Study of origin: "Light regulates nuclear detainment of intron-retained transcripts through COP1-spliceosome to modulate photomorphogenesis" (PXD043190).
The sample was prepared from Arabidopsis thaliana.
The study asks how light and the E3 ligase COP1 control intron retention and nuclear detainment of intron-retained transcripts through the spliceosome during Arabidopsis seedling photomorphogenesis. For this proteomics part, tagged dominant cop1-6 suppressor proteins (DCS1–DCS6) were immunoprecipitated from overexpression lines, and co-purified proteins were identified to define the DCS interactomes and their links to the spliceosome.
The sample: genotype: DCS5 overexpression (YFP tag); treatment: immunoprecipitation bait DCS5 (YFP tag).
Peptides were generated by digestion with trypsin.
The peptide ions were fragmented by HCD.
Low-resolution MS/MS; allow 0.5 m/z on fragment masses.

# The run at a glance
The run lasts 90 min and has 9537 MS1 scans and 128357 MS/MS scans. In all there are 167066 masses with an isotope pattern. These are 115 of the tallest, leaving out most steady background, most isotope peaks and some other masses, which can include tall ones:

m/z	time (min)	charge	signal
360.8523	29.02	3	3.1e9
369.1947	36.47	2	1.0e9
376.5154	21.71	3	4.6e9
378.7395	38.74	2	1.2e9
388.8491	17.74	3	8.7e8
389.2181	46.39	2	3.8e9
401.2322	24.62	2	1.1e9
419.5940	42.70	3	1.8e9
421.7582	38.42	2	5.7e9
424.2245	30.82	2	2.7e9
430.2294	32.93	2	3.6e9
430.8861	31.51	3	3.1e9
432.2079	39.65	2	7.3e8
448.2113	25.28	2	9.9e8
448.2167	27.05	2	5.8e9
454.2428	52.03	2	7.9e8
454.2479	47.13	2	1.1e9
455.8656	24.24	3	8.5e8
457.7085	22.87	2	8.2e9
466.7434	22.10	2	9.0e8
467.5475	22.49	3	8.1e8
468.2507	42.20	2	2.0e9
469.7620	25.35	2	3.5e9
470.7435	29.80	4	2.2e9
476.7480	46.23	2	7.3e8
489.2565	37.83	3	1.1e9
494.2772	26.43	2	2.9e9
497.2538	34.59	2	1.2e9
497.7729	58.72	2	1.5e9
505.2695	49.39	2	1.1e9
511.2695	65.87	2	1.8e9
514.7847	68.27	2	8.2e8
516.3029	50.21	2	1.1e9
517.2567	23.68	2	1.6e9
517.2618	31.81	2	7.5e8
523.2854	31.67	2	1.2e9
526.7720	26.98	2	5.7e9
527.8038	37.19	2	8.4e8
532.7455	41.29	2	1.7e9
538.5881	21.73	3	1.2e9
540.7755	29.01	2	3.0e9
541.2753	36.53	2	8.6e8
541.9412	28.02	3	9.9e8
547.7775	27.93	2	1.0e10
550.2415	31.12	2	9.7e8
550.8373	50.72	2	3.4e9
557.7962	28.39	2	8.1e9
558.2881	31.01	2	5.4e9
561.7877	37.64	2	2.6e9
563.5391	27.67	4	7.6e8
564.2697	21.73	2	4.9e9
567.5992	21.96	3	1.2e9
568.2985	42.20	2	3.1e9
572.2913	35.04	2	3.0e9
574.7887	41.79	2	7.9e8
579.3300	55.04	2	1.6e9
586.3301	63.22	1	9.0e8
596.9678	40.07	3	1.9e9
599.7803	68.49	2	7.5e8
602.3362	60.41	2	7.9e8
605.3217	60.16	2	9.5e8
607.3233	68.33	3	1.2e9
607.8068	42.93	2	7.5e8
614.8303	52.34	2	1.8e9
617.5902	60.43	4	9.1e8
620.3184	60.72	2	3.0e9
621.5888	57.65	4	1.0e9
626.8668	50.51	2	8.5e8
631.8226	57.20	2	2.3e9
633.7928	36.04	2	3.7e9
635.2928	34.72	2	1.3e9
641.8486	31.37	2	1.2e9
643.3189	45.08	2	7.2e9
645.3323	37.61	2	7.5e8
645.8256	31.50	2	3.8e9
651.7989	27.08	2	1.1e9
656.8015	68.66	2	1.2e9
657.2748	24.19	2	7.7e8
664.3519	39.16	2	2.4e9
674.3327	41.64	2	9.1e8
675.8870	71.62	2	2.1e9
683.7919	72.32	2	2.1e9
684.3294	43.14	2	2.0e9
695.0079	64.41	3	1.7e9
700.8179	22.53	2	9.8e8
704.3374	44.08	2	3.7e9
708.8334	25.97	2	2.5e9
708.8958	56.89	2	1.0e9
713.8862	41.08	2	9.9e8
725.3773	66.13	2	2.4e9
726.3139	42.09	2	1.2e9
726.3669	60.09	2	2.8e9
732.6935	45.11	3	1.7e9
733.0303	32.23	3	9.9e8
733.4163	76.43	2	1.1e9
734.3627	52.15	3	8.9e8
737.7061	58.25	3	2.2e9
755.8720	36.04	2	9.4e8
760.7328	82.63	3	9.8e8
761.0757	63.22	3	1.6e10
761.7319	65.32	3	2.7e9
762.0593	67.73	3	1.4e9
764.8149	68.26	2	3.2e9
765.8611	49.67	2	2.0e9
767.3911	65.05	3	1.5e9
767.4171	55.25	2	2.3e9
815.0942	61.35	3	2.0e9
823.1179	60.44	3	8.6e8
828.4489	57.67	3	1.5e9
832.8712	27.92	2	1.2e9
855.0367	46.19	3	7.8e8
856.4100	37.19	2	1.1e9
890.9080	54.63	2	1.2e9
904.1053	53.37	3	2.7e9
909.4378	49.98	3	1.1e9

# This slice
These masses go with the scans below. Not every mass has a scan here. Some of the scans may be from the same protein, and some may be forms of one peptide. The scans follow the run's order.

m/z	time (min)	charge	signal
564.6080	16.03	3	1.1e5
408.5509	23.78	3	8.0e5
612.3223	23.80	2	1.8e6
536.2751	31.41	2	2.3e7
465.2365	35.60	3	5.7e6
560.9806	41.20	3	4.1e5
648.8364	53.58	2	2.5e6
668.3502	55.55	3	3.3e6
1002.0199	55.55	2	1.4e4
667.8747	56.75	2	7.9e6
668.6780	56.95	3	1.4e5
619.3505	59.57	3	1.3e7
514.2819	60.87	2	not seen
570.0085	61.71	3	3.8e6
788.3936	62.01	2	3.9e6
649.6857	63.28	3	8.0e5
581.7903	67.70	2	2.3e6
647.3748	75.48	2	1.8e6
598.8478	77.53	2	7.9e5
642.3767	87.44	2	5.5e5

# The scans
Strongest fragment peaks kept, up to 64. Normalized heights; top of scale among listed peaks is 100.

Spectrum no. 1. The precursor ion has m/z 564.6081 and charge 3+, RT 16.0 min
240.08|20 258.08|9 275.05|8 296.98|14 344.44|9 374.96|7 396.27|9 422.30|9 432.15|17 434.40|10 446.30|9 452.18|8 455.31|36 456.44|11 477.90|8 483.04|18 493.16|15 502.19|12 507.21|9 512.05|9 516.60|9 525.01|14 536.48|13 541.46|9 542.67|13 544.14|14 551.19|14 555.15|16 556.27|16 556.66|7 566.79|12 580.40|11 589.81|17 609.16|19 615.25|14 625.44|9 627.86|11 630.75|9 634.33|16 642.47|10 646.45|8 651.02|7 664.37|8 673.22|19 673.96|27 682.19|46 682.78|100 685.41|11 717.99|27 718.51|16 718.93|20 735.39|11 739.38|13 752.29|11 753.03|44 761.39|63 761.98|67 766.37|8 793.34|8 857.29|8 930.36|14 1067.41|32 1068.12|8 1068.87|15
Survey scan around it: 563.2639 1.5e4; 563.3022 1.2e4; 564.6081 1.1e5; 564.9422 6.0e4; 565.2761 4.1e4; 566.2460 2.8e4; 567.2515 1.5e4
Annotation:
240.08 b3-H2O
258.08 b3
275.05 y2
422.30 y7++
455.31 y12+++
682.78 y12++
717.99 y13++
761.39 y14++
930.36 y8
1067.41 y9
Match: AVSAPAQHSNSEHTQK
How sure: 0.99
From: UBP1-associated protein 2A (UBA2A, Q9LES2)

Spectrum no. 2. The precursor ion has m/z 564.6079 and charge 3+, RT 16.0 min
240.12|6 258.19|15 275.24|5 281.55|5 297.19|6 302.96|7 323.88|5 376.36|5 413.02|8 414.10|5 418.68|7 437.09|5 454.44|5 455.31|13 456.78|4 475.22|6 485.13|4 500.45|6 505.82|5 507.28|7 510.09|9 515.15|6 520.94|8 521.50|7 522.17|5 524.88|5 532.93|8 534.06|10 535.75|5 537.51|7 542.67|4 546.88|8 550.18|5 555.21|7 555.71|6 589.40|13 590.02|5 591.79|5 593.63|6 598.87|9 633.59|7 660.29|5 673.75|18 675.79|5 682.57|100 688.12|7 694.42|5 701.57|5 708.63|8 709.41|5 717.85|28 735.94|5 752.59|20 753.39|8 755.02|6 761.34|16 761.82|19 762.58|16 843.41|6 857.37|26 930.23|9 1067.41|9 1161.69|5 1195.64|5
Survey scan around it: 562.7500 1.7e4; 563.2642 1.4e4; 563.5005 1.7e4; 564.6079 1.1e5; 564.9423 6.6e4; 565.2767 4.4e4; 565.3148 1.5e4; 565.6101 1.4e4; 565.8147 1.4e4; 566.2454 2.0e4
The same precursor as scan 1 and at about the same time. Recurring here: that scan's b3, y2, y8, y9, y12++, y12+++, y13++ and y14++.
Annotation:
240.12 b3-H2O
258.19 b3
275.24 y2
376.36 y3
455.31 y12+++
534.06 y9++
589.40 y10-H2O++
673.75 y12-NH3++ or y12-H2O++
682.57 y12++
717.85 y13++
752.59 y14-H2O++
761.82 y14++
843.41 y7
930.23 y8
1067.41 y9
1195.64 y10
Match: AVSAPAQHSNSEHTQK
How sure: 0.99
From: UBP1-associated protein 2A (UBA2A, Q9LES2)

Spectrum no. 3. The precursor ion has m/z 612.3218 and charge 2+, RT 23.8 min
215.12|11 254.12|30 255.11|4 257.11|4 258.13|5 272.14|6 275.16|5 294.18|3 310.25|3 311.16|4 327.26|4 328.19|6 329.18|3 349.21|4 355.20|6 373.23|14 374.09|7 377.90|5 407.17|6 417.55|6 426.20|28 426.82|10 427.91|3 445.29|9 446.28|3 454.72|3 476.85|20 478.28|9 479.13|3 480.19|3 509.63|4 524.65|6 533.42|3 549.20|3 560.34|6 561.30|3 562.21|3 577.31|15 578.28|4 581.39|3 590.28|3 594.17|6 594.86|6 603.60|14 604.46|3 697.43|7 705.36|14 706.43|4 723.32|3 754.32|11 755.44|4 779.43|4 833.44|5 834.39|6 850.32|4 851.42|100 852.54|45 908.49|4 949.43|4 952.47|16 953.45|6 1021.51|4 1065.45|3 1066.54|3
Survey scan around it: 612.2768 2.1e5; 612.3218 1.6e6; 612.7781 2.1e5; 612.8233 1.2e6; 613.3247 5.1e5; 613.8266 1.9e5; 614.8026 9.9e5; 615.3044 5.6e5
Annotation:
254.12 b3-H2O
258.13 y2-NH3
272.14 b3
275.16 y2
349.21 y6++
355.20 b4-H2O
373.23 b4
426.20 y8++ or b9++
445.29 y4
446.28 y4 13C
476.85 y9++
560.34 y5
603.60 precursor-H2O++
697.43 y6
754.32 y7
755.44 y7 13C
779.43 b8
833.44 y8-H2O
834.39 y8-NH3
850.32 b9
851.42 y8
852.54 y8 13C
949.43 b10
952.47 y9
953.45 y9 13C
Match: GTLTPGHDAVQK
How sure: 0.99
From: ATP-dependent zinc metalloprotease FTSH 2, chloroplastic (FTSH2, O80860) (or a close relative)

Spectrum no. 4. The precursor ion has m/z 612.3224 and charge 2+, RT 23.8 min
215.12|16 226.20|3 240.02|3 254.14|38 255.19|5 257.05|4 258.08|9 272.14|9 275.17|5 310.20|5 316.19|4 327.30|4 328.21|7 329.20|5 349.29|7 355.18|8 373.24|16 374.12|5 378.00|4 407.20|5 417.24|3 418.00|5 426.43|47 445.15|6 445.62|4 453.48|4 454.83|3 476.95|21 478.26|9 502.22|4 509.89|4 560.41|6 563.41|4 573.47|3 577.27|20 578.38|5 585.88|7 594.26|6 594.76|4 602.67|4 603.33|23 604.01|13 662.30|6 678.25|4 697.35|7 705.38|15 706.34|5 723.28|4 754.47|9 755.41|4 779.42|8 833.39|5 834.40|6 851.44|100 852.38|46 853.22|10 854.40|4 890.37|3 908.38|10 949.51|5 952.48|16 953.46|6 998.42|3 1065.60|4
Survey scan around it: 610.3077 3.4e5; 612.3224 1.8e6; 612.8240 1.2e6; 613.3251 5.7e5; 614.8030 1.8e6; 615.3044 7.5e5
Same precursor as scan 3 and at about the same time. Shared peaks include scan 3's y4, y5, y6, y6++, y7, y8, y9 and y9++.
Annotation:
254.14 b3-H2O
258.08 y2-NH3
272.14 b3
275.17 y2
349.29 y6++
355.18 b4-H2O
373.24 b4
426.43 y8++
445.15 y4
476.95 y9++
560.41 y5
603.33 precursor-H2O++
697.35 y6
754.47 y7
755.41 y7 13C
779.42 b8
834.40 y8-NH3
851.44 y8
852.38 y8 13C
949.51 b10
952.48 y9
953.46 y9 13C
1065.60 y10
Match: GTLTPGHDAVQK
How sure: 0.99
From: ATP-dependent zinc metalloprotease FTSH 2, chloroplastic (FTSH2, O80860) (or a close relative)

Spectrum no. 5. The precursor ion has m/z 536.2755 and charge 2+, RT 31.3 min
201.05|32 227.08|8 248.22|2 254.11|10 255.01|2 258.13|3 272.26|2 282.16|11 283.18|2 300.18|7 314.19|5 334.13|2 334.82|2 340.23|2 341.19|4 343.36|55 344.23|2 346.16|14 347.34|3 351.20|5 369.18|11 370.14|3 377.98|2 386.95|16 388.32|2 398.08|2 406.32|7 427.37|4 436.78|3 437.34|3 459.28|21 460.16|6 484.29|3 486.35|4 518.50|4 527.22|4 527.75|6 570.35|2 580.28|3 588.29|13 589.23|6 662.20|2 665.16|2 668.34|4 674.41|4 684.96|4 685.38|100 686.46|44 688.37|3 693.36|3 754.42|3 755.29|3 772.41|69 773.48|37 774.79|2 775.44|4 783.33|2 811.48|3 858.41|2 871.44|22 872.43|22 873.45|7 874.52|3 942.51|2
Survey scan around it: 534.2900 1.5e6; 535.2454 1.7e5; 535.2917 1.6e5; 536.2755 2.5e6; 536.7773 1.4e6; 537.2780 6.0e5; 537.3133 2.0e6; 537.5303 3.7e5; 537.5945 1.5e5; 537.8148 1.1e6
Annotation:
201.05 b2
282.16 b3-H2O
300.18 b3
343.36 y6++
346.16 y3
369.18 b4-H2O
386.95 y7++
459.28 y4
460.16 y4 13C
484.29 b5
527.22 precursor-H2O++
570.35 y5-H2O
588.29 y5
589.23 y5 13C
668.34 y6-NH3
685.38 y6
686.46 y6 13C
754.42 y7-H2O
772.41 y7
773.48 y7 13C
783.33 b8
871.44 y8
Match: EAVSPELGNR
How sure: 0.99
From: ATP-dependent zinc metalloprotease FTSH 2, chloroplastic (FTSH2, O80860) (or a close relative)

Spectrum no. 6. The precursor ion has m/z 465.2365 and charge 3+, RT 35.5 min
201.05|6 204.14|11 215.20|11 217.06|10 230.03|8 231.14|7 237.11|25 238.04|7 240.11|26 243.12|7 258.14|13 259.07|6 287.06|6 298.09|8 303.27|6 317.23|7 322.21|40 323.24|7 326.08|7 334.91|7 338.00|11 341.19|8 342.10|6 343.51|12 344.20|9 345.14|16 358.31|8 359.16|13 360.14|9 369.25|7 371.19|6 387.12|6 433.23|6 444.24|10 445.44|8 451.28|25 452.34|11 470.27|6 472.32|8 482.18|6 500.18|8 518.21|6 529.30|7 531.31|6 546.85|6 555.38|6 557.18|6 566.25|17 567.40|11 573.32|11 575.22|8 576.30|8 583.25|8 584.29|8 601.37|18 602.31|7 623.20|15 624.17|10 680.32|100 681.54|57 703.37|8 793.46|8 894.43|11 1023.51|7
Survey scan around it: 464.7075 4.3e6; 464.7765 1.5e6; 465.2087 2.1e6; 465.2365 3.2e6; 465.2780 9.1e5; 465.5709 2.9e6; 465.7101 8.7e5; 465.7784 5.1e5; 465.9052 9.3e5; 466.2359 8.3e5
Annotation:
215.20 a2
243.12 b2
322.21 y2
371.19 b3
433.23 y3-H2O
451.28 y3
472.32 b9++ or a4
500.18 b4
566.25 y4
573.32 a5
576.30 y10++
583.25 b5-H2O
601.37 b5
602.31 b5 13C
623.20 y5
680.32 y6
793.46 y7
894.43 y8
1023.51 y9
Match: LEKETIGGDEFR
How sure: 0.99
From: ATP-dependent zinc metalloprotease FTSH 2, chloroplastic (FTSH2, O80860)

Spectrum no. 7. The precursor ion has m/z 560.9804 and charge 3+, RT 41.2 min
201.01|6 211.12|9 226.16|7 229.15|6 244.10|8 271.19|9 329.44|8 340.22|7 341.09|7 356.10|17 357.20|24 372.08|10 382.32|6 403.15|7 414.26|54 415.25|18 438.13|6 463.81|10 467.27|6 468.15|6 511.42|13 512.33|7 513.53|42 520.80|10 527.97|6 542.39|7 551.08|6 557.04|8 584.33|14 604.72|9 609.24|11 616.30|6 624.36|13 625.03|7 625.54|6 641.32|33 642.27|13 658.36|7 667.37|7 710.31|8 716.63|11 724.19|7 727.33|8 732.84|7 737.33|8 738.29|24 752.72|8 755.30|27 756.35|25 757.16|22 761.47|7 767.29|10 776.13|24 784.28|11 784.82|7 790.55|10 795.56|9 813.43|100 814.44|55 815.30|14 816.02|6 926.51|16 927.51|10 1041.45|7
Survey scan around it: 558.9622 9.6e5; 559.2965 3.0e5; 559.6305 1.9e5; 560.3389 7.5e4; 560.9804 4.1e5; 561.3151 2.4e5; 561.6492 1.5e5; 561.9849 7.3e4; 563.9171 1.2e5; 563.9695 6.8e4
Annotation:
211.12 b2-NH3
340.22 y3-NH3
356.10 b3
357.20 y3
414.26 y4
415.25 y4 13C
467.27 b4-H2O
468.15 b4-NH3
513.53 y5
520.80 y10++ or b10++
584.33 b5
624.36 y6-NH3 or b6-NH3
641.32 y6 or b6
737.33 b7-H2O
738.29 b7-NH3 or y7-H2O
755.30 b7
756.35 y7
784.28 y15++
813.43 y8
814.44 y8 13C
926.51 y9
927.51 y9 13C
Match: INKEVGNLGDQVGPIK
How sure: 0.99
From: Probable pre-mRNA-splicing factor ATP-dependent RNA helicase DEAH2 (At3g62310, Q9LZQ9)

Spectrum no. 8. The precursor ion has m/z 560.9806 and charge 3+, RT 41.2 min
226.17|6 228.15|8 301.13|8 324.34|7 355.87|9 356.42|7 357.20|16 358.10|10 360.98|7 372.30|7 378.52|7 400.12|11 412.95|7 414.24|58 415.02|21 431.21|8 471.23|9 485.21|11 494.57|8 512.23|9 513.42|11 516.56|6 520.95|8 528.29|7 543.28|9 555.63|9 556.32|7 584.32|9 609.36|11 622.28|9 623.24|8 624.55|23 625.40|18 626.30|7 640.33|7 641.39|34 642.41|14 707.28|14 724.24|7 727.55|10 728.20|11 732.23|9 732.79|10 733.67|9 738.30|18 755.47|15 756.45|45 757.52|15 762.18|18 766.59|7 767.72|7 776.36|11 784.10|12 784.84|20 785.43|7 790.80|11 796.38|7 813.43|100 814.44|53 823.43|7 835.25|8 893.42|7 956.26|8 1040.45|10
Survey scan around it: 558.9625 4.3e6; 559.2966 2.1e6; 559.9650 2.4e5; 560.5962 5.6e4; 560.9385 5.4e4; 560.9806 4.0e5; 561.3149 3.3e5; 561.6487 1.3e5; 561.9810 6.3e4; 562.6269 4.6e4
The same precursor as scan 7 and at about the same time. Shared peaks include scan 7's b5, b7, y3, y4, y5, y7 and y8.
Annotation:
228.15 b2
357.20 y3
414.24 y4
485.21 b4
513.42 y5
556.32 a5
584.32 b5
641.39 y6 or b6
727.55 y14++
755.47 b7
756.45 y7
757.52 y7 13C
784.84 y15++
796.38 y8-NH3
813.43 y8
814.44 y8 13C
1040.45 b10 or y10
Match: INKEVGNLGDQVGPIK
How sure: 0.99
From: Probable pre-mRNA-splicing factor ATP-dependent RNA helicase DEAH2 (At3g62310, Q9LZQ9)

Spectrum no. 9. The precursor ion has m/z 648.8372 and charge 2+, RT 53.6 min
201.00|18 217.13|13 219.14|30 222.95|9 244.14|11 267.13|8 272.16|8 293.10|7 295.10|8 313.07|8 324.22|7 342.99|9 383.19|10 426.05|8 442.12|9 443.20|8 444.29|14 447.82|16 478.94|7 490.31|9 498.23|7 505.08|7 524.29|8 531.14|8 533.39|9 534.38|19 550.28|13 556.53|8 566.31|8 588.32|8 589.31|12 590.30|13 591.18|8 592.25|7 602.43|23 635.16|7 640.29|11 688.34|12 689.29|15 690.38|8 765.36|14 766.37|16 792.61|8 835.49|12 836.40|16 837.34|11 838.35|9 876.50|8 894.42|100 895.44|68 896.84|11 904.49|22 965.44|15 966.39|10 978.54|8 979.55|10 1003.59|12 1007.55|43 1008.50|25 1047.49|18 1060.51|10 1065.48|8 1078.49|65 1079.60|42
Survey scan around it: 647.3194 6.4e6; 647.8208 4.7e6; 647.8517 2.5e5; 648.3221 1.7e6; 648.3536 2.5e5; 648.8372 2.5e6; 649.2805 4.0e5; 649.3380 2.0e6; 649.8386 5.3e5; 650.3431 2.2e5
Annotation:
219.14 y2
272.16 y3-H2O
444.29 b4
447.82 b8++
531.14 b5
602.43 b6
765.36 b7
766.37 y7
876.50 b8-H2O
894.42 b8
895.44 b8 13C
979.55 a9
1007.55 b9
1008.50 b9 13C
1060.51 b10-H2O
1078.49 b10
1079.60 b10 13C
Match: KLSDSAYEIALS
How sure: 0.99
From: ATP-dependent zinc metalloprotease FTSH 2, chloroplastic (FTSH2, O80860)

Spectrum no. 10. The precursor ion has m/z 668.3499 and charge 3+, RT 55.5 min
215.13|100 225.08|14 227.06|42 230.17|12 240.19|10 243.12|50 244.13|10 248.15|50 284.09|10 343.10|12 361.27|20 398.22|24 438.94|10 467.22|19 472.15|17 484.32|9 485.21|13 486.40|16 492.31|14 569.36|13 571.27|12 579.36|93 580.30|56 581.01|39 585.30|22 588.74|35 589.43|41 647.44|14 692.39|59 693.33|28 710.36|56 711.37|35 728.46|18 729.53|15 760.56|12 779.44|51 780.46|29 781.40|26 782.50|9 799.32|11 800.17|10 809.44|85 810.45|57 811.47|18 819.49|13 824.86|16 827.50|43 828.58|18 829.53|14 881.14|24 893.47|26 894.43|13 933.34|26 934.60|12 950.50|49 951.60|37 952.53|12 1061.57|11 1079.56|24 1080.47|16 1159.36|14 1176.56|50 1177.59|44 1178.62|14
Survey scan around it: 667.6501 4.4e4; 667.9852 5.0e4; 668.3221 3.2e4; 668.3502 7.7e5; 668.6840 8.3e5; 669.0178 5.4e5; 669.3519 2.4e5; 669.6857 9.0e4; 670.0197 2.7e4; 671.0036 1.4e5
Annotation:
215.13 a2
225.08 b2-H2O
230.17 y2-H2O
243.12 b2
248.15 y2
361.27 y3
485.21 b4
492.31 y4
579.36 y5
588.74 y11++
647.44 b12-H2O++
692.39 y6
693.33 y6 13C
710.36 b6-H2O
728.46 b6
779.44 y7
780.46 y7 13C
809.44 b7-H2O
810.45 b7-H2O 13C
827.50 b7
828.58 b7 13C
881.14 y16++
893.47 y8
894.43 y8 13C
950.50 y9
951.60 y9 13C
1061.57 y10-H2O
1079.56 y10
1080.47 y10 13C
1176.56 y11
1177.59 y11 13C
Match: ELLEKDVPEGNSLSMITK
How sure: 0.99
From: DEAD-box ATP-dependent RNA helicase 3, chloroplastic (RH3, Q8L7S8)

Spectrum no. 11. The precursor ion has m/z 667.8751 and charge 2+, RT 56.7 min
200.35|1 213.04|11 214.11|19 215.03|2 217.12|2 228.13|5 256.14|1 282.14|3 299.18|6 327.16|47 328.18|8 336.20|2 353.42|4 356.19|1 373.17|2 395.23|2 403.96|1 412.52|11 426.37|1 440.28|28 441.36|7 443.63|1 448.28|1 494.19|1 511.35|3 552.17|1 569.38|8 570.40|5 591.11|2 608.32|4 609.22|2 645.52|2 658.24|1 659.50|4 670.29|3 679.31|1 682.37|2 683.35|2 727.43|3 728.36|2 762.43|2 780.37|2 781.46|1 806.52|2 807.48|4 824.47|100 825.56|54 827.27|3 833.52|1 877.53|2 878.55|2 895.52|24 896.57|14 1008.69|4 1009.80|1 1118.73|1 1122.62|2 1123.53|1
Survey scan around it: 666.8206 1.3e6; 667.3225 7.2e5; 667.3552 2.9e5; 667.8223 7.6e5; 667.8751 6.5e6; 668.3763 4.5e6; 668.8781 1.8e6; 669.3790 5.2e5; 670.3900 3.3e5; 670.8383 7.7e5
Annotation:
213.04 b2
299.18 a3
327.16 b3
440.28 b4
441.36 b4 13C
511.35 b5
806.52 y6-H2O
807.48 y6-NH3
824.47 y6
825.56 y6 13C
895.52 y7
896.57 b8
1008.69 y8
1009.80 y8 13C
Match: IVNLARQTYEK
How sure: 0.98
From: Mitochondrial fission protein ELM1 (ELM1, Q93YN4)

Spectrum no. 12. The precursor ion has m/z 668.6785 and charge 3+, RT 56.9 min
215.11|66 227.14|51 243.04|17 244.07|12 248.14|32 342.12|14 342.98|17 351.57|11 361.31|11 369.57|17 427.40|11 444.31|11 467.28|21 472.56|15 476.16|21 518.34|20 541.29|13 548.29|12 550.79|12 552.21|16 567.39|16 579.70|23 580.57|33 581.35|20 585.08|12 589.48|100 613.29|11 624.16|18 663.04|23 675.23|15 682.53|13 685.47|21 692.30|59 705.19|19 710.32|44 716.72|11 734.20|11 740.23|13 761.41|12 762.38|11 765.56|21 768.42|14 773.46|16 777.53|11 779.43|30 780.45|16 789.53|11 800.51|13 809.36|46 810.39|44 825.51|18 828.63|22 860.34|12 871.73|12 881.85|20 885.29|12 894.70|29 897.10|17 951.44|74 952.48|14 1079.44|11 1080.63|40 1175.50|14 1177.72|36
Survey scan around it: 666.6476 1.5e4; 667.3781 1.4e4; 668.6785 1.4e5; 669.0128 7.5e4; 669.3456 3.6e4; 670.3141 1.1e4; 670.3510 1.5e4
Relative to scan 10, the neutral mass is about 0.99 Da heavier. Recurring here: that scan's b2, y2, y3, y6 and y7.
Annotation:
215.11 a2
243.04 b2
248.14 y2
361.31 y3
467.28 b4-H2O or y9-H2O++
518.34 b9-H2O++
589.48 y11++
613.29 b5 or b11++
663.04 precursor-H2O+++
692.30 y6
710.32 b6-H2O
761.41 y7-H2O
779.43 y7
780.45 y7 13C
881.85 y16++
894.70 y8
951.44 y9
952.48 y9 13C
1080.63 y10
1177.72 y11
Match: ELLEKDVPEGN[+0.9840]SLSMITK
How sure: 0.95
From: DEAD-box ATP-dependent RNA helicase 3, chloroplastic (RH3, Q8L7S8)

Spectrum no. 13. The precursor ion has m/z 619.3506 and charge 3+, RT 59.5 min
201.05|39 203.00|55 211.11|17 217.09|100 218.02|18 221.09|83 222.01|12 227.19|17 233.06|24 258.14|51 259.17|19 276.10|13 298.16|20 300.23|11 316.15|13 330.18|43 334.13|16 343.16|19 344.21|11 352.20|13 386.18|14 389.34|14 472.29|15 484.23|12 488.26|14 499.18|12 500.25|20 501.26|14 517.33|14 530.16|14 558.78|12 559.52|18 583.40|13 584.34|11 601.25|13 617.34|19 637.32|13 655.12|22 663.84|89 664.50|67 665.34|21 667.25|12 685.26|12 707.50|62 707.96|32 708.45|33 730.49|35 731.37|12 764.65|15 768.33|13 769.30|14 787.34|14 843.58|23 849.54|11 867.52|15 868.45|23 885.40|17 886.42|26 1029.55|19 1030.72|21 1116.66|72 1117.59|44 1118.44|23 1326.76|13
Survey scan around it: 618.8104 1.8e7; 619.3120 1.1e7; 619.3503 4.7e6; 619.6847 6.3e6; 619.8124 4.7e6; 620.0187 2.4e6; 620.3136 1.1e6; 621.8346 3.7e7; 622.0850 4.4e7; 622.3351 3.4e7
Annotation:
217.09 b2
330.18 b3
389.34 y3
472.29 y13+++
488.26 y4
530.16 b5
558.78 y10++
617.34 y5
663.84 y12++
707.50 y13++
730.49 y6
731.37 y6 13C
843.58 y7
1029.55 y9
1116.66 y10
1117.59 y10 13C
1326.76 y12
Match: SEILSPISGEIIEVNKK
How sure: 0.99
From: Glycine cleavage system H protein 1, mitochondrial (GDH1, P25855)

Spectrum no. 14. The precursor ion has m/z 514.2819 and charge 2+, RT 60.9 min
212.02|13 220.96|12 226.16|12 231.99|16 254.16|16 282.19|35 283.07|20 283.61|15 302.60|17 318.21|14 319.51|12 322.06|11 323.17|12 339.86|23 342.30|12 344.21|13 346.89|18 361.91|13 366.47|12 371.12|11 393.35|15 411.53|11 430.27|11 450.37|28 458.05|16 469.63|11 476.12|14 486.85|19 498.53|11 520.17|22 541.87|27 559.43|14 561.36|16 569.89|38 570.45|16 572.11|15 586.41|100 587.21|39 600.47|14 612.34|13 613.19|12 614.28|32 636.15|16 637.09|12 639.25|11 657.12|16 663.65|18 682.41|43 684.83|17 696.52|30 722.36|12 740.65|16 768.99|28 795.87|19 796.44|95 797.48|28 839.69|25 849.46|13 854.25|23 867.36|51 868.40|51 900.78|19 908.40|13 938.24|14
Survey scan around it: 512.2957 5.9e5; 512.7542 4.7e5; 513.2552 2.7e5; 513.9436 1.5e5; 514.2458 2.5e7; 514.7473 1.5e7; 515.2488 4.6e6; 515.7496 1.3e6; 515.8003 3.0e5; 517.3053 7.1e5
Annotation:
226.16 a3
231.99 y3
254.16 b3
430.27 a5
458.05 b5
570.45 y7
586.41 b7
587.21 b7 13C
796.44 b9
797.48 b9 13C
849.46 b10-H2O
867.36 b10
Match: GPVFGGAPIAAA
How sure: 0.98
From: UBP1-associated protein 2A (UBA2A, Q9LES2)

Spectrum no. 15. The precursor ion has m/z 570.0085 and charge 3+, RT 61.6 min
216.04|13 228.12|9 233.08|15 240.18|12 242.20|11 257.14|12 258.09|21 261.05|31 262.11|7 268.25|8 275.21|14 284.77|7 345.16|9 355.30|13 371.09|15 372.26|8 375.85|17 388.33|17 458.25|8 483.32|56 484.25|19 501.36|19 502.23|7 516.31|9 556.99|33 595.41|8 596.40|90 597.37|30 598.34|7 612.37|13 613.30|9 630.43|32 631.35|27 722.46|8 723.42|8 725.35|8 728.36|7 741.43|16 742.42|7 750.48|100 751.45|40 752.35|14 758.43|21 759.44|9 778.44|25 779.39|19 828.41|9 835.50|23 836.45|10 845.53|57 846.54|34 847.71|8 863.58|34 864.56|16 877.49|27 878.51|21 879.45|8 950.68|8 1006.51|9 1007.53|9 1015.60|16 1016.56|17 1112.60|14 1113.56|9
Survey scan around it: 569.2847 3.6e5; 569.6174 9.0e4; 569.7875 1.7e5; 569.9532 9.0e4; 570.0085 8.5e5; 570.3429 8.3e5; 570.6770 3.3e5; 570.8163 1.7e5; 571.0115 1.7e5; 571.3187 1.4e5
Annotation:
228.12 a2
242.20 b4++
257.14 y2-H2O
275.21 y2
355.30 b3
375.85 b7++
388.33 y3
483.32 b4
484.25 b4 13C
501.36 y4
502.23 y4 13C
556.99 y10++
595.41 b11-H2O++
596.40 b5
597.37 b5 13C
612.37 y5-H2O
630.43 y5
722.46 a7
741.43 y6-NH3
742.42 y6-NH3 13C
750.48 b7
751.45 b7 13C
758.43 y6
759.44 y6 13C
845.53 y7
846.54 y7 13C
863.58 b8
864.56 b8 13C
950.68 b9
1015.60 y9
1112.60 y10
1113.56 y10 13C
Match: VRVQLPGLSQELLQK
How sure: 0.99
From: ATP-dependent zinc metalloprotease FTSH 2, chloroplastic (FTSH2, O80860) (or a close relative)

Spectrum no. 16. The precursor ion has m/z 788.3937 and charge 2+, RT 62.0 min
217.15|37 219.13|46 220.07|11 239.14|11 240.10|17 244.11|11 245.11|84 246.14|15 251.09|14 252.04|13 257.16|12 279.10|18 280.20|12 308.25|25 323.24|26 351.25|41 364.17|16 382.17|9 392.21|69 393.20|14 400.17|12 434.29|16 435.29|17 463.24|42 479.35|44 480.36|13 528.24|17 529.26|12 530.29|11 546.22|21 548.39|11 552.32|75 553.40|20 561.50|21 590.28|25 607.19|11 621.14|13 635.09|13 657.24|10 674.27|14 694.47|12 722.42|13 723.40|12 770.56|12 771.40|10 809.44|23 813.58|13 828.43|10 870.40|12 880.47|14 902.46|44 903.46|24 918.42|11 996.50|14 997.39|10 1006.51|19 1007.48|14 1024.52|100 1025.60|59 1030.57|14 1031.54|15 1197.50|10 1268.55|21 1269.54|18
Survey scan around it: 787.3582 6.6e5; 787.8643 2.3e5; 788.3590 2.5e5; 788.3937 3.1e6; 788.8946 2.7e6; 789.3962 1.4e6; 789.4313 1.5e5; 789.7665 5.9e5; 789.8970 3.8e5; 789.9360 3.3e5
Annotation:
308.25 y3
400.17 b5-H2O
463.24 b10++
528.24 b6-H2O
546.22 b6
552.32 y5
553.40 y5 13C
657.24 b7-NH3
674.27 b7
828.43 b9
902.46 y9
903.46 y9 13C
996.50 a11
1006.51 b11-H2O
1024.52 b11
1025.60 b11 13C
1030.57 y10
1268.55 b13
1269.54 b13 13C
Match: GSASDQKPGPVPFFAA
How sure: 0.99
From: Coproporphyrinogen-III oxidase 1, chloroplastic (CPX1, Q9LR75)

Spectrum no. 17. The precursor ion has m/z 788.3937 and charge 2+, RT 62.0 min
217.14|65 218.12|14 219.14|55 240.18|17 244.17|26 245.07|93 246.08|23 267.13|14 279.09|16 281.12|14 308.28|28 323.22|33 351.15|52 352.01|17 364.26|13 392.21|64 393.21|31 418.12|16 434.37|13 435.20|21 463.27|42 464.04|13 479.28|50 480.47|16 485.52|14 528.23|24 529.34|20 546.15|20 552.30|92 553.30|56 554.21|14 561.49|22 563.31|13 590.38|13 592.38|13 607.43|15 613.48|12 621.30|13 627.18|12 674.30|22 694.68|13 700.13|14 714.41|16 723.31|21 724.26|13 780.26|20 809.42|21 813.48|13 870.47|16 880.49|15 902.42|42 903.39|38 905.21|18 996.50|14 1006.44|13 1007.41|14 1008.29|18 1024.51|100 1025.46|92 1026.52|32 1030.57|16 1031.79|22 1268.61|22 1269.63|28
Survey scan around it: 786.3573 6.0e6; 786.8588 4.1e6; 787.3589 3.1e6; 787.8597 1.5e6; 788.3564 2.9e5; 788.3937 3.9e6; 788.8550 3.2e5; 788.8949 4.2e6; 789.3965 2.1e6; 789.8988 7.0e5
The same precursor as scan 16 and at about the same time. The peaks in common include scan 16's b7, b10++, b11, b13, y3, y5, y9 and y10.
Annotation:
308.28 y3
418.12 b5
463.27 b10++
528.23 b6-H2O
546.15 b6
552.30 y5
674.30 b7
902.42 y9
996.50 a11
1006.44 b11-H2O
1007.41 b11-NH3
1024.51 b11
1030.57 y10
1268.61 b13
Match: GSASDQKPGPVPFFAA
How sure: 0.85
From: Coproporphyrinogen-III oxidase 1, chloroplastic (CPX1, Q9LR75)

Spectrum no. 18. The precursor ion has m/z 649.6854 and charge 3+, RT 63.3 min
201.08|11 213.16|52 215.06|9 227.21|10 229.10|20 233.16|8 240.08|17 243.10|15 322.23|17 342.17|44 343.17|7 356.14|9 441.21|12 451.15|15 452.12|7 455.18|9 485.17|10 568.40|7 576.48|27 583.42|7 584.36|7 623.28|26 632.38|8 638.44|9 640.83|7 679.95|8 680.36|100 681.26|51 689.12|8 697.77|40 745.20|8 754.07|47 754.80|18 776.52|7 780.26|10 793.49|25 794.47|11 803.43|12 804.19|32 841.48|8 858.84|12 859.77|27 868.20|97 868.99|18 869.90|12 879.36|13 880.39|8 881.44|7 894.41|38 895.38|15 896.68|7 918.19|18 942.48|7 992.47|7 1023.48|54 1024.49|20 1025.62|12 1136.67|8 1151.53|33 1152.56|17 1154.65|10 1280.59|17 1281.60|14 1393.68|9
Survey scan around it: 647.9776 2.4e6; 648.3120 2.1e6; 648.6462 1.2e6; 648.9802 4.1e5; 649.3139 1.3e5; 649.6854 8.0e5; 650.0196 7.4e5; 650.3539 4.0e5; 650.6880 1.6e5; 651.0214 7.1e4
Relative to scan 6, this peptide measures about 553.35 Da heavier. The peaks in common include that scan's y2, y3, y5, y6, y7, y8, y9 and y10++. Shifted by that mass: that scan's b5 to 1154.65 (b10 here).
Annotation:
213.16 b2
322.23 y2
342.17 b3
441.21 b4
451.15 y3
576.48 y10++
623.28 y5
640.83 y11++
680.36 y6
681.26 y6 13C
697.77 y12++
754.07 y13++
793.49 y7
794.47 y7 13C
803.43 y14++
868.20 y15++
894.41 y8
895.38 y8 13C
1023.48 y9
1024.49 y9 13C
1136.67 b10-H2O
1151.53 y10
1152.56 y10 13C
1154.65 b10
1280.59 y11
1281.60 y11 13C
1393.68 y12
Match: LVEVLLEKETIGGDEFR
How sure: 0.99
From: ATP-dependent zinc metalloprotease FTSH 2, chloroplastic (FTSH2, O80860)

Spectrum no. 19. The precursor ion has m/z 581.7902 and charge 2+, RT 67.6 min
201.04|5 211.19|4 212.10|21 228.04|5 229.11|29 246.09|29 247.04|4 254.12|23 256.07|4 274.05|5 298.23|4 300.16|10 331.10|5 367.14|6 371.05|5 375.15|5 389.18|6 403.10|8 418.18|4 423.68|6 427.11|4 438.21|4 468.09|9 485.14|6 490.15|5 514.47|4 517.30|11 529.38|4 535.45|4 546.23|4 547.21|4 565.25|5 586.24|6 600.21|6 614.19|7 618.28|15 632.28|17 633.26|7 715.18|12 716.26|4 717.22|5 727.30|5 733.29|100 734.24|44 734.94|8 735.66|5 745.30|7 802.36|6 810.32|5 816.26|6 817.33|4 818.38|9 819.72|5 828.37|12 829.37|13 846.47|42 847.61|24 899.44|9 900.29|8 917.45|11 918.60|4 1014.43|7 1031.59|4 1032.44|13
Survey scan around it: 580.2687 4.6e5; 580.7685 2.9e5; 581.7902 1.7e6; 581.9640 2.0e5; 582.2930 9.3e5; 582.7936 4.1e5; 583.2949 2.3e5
Annotation:
229.11 y2-NH3
246.09 y2
256.07 b3
300.16 y3-NH3
375.15 a4
403.10 b4
490.15 b5
547.21 b6
600.21 b7-H2O
618.28 b7
733.29 b8
734.24 b8 13C
818.38 a9
828.37 b9-H2O
846.47 b9
847.61 b9 13C
899.44 b10-H2O
917.45 b10
918.60 b10 13C
1014.43 b11-NH3
1031.59 b11
Match: TPGFSGADLANL
How sure: 0.99
From: ATP-dependent zinc metalloprotease FTSH 2, chloroplastic (FTSH2, O80860) (or a close relative)

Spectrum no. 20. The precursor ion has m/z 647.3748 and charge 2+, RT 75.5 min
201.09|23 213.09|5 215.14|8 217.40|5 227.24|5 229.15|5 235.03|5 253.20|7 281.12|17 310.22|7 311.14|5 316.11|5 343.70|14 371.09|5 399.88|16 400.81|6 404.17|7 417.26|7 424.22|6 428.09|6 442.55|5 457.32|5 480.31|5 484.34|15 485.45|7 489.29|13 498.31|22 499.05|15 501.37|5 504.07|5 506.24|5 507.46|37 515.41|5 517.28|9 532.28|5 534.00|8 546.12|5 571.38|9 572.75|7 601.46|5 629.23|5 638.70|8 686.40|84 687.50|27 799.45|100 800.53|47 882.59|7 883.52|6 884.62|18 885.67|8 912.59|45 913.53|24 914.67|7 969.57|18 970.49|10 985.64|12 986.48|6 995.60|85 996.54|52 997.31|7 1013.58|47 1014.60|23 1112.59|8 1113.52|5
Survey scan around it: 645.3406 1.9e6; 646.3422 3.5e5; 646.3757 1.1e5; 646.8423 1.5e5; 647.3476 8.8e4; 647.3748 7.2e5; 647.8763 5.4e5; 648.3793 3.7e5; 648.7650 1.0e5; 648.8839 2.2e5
Annotation:
281.12 y2
343.70 b6++
484.34 b4
507.46 b9++
571.38 b5
638.70 precursor-H2O++
686.40 b6
687.50 b6 13C
799.45 b7
800.53 b7 13C
884.62 a8
912.59 b8
913.53 b8 13C
985.64 a9
995.60 b9-H2O
996.54 b9-H2O 13C
1013.58 b9
1014.60 b9 13C
1112.59 b10
1113.52 b10 13C
Match: RTILSDLITVY
How sure: 0.99
From: DEAD-box ATP-dependent RNA helicase 3, chloroplastic (RH3, Q8L7S8)

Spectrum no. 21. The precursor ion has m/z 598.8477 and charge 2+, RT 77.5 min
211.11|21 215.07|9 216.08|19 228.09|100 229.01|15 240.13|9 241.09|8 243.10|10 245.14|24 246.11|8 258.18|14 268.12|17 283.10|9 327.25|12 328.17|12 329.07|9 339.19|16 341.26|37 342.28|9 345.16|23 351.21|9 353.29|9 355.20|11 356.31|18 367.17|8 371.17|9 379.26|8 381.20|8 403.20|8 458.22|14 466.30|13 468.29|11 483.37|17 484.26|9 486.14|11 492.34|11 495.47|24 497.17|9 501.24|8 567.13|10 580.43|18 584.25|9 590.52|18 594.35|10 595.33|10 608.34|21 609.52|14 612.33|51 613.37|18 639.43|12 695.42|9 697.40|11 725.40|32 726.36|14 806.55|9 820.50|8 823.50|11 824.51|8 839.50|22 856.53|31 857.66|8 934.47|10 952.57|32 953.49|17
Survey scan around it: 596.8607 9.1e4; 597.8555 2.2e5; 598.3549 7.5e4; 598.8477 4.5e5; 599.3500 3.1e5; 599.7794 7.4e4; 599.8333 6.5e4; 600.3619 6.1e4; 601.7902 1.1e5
Annotation:
211.11 b2-NH3
228.09 b2
245.14 y2
341.26 b3
495.47 b5
608.34 b6
695.42 b7
806.55 b8-NH3
823.50 b8
839.50 y8-NH3
856.53 y8
857.66 y8 13C
934.47 b9-H2O
952.57 b9
953.49 b9 13C
Match: VQLPGLSQELL
How sure: 0.99
From: ATP-dependent zinc metalloprotease FTSH 2, chloroplastic (FTSH2, O80860) (or a close relative)

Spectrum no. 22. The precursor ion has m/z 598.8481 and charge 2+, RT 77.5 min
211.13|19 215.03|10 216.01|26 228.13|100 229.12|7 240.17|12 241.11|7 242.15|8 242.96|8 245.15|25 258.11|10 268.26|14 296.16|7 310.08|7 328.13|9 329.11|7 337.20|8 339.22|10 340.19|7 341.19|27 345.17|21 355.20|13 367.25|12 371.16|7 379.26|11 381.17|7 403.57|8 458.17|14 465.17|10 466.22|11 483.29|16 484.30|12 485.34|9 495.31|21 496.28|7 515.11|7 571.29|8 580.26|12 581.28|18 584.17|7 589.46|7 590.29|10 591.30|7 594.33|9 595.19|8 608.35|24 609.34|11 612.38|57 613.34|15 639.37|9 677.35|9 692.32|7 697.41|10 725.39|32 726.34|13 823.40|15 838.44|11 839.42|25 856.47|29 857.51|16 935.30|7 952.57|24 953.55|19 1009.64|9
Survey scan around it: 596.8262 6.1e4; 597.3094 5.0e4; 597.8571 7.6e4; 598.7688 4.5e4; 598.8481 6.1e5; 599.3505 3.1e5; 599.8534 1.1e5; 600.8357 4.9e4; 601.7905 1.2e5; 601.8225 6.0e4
The same precursor as scan 21 and at about the same time. The peaks in common include that scan's b2, b3, b5, b6, b8, b9, y2 and y8.
Annotation:
211.13 b2-NH3
228.13 b2
245.15 y2
341.19 b3
495.31 b5
496.28 b5 13C
571.29 y5-H2O
608.35 b6
609.34 b6 13C
677.35 b7-H2O
823.40 b8
838.44 y8-H2O
839.42 y8-NH3
856.47 y8
857.51 y8 13C
952.57 b9
Match: VQLPGLSQELL
How sure: 0.99
From: ATP-dependent zinc metalloprotease FTSH 2, chloroplastic (FTSH2, O80860) (or a close relative)

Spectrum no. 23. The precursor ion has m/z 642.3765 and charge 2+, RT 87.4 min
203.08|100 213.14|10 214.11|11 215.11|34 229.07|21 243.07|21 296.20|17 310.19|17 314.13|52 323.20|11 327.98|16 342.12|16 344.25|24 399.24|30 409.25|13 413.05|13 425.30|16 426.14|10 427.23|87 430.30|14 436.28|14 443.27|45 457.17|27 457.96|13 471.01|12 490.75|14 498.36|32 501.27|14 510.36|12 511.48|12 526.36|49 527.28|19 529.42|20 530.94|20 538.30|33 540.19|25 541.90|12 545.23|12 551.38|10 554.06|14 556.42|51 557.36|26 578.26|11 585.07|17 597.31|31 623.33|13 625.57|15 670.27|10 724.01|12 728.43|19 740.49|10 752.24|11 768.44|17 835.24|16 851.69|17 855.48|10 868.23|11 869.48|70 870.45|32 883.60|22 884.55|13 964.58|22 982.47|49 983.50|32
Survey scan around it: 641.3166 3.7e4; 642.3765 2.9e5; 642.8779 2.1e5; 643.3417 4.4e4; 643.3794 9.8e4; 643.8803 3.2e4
Annotation:
203.08 y2
215.11 b2
310.19 b3-H2O
457.17 b4
538.30 b5-H2O
556.42 b5
728.43 y7
869.48 b8
870.45 b8 13C
964.58 b9-H2O
982.47 b9
983.50 b9 13C
Match: ITLEVPTDLVAL
How sure: 0.98
From: Aminopeptidase M1 (APM1, Q8VZH2)

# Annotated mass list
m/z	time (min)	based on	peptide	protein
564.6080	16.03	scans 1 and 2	AVSAPAQHSNSEHTQK	UBA2A
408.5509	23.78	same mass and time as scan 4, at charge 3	GTLTPGHDAVQK	FTSH2 (or a close relative)
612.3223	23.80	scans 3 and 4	GTLTPGHDAVQK	FTSH2 (or a close relative)
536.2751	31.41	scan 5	EAVSPELGNR	FTSH2 (or a close relative)
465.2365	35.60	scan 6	LEKETIGGDEFR	FTSH2
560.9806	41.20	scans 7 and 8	INKEVGNLGDQVGPIK	At3g62310
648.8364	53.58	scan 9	KLSDSAYEIALS	FTSH2
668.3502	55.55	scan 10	ELLEKDVPEGNSLSMITK	RH3
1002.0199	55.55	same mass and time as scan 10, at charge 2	ELLEKDVPEGNSLSMITK	RH3
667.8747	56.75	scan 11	IVNLARQTYEK	ELM1
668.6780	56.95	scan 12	ELLEKDVPEGN[+0.9840]SLSMITK	RH3
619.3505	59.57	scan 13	SEILSPISGEIIEVNKK	GDH1
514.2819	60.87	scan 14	GPVFGGAPIAAA	UBA2A
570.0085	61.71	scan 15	VRVQLPGLSQELLQK	FTSH2 (or a close relative)
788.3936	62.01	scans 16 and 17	GSASDQKPGPVPFFAA	CPX1
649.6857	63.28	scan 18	LVEVLLEKETIGGDEFR	FTSH2
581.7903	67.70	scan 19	TPGFSGADLANL	FTSH2 (or a close relative)
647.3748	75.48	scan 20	RTILSDLITVY	RH3
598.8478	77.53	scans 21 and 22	VQLPGLSQELL	FTSH2 (or a close relative)
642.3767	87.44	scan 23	ITLEVPTDLVAL	APM1

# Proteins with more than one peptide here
- Scans 1, 2 and 14: 2 peptides of UBP1-associated protein 2A (UBA2A, Q9LES2). These scans cover residues 218-245 of its 478 residues.
- Scans 3, 4, 5, 6, 9, 15, 18, 19, 21 and 22: 8 peptides of ATP-dependent zinc metalloprotease FTSH 2, chloroplastic (FTSH2, O80860). These scans cover residues 121-130, 134-148, 428-439, 496-507, 624-635 and 647-663 of its 695 residues. 5 of the peptides could also come from a close relative.
- Scans 10, 12 and 20: 2 peptides of DEAD-box ATP-dependent RNA helicase 3, chloroplastic (RH3, Q8L7S8). These scans cover residues 338-348 and 610-627 of its 748 residues.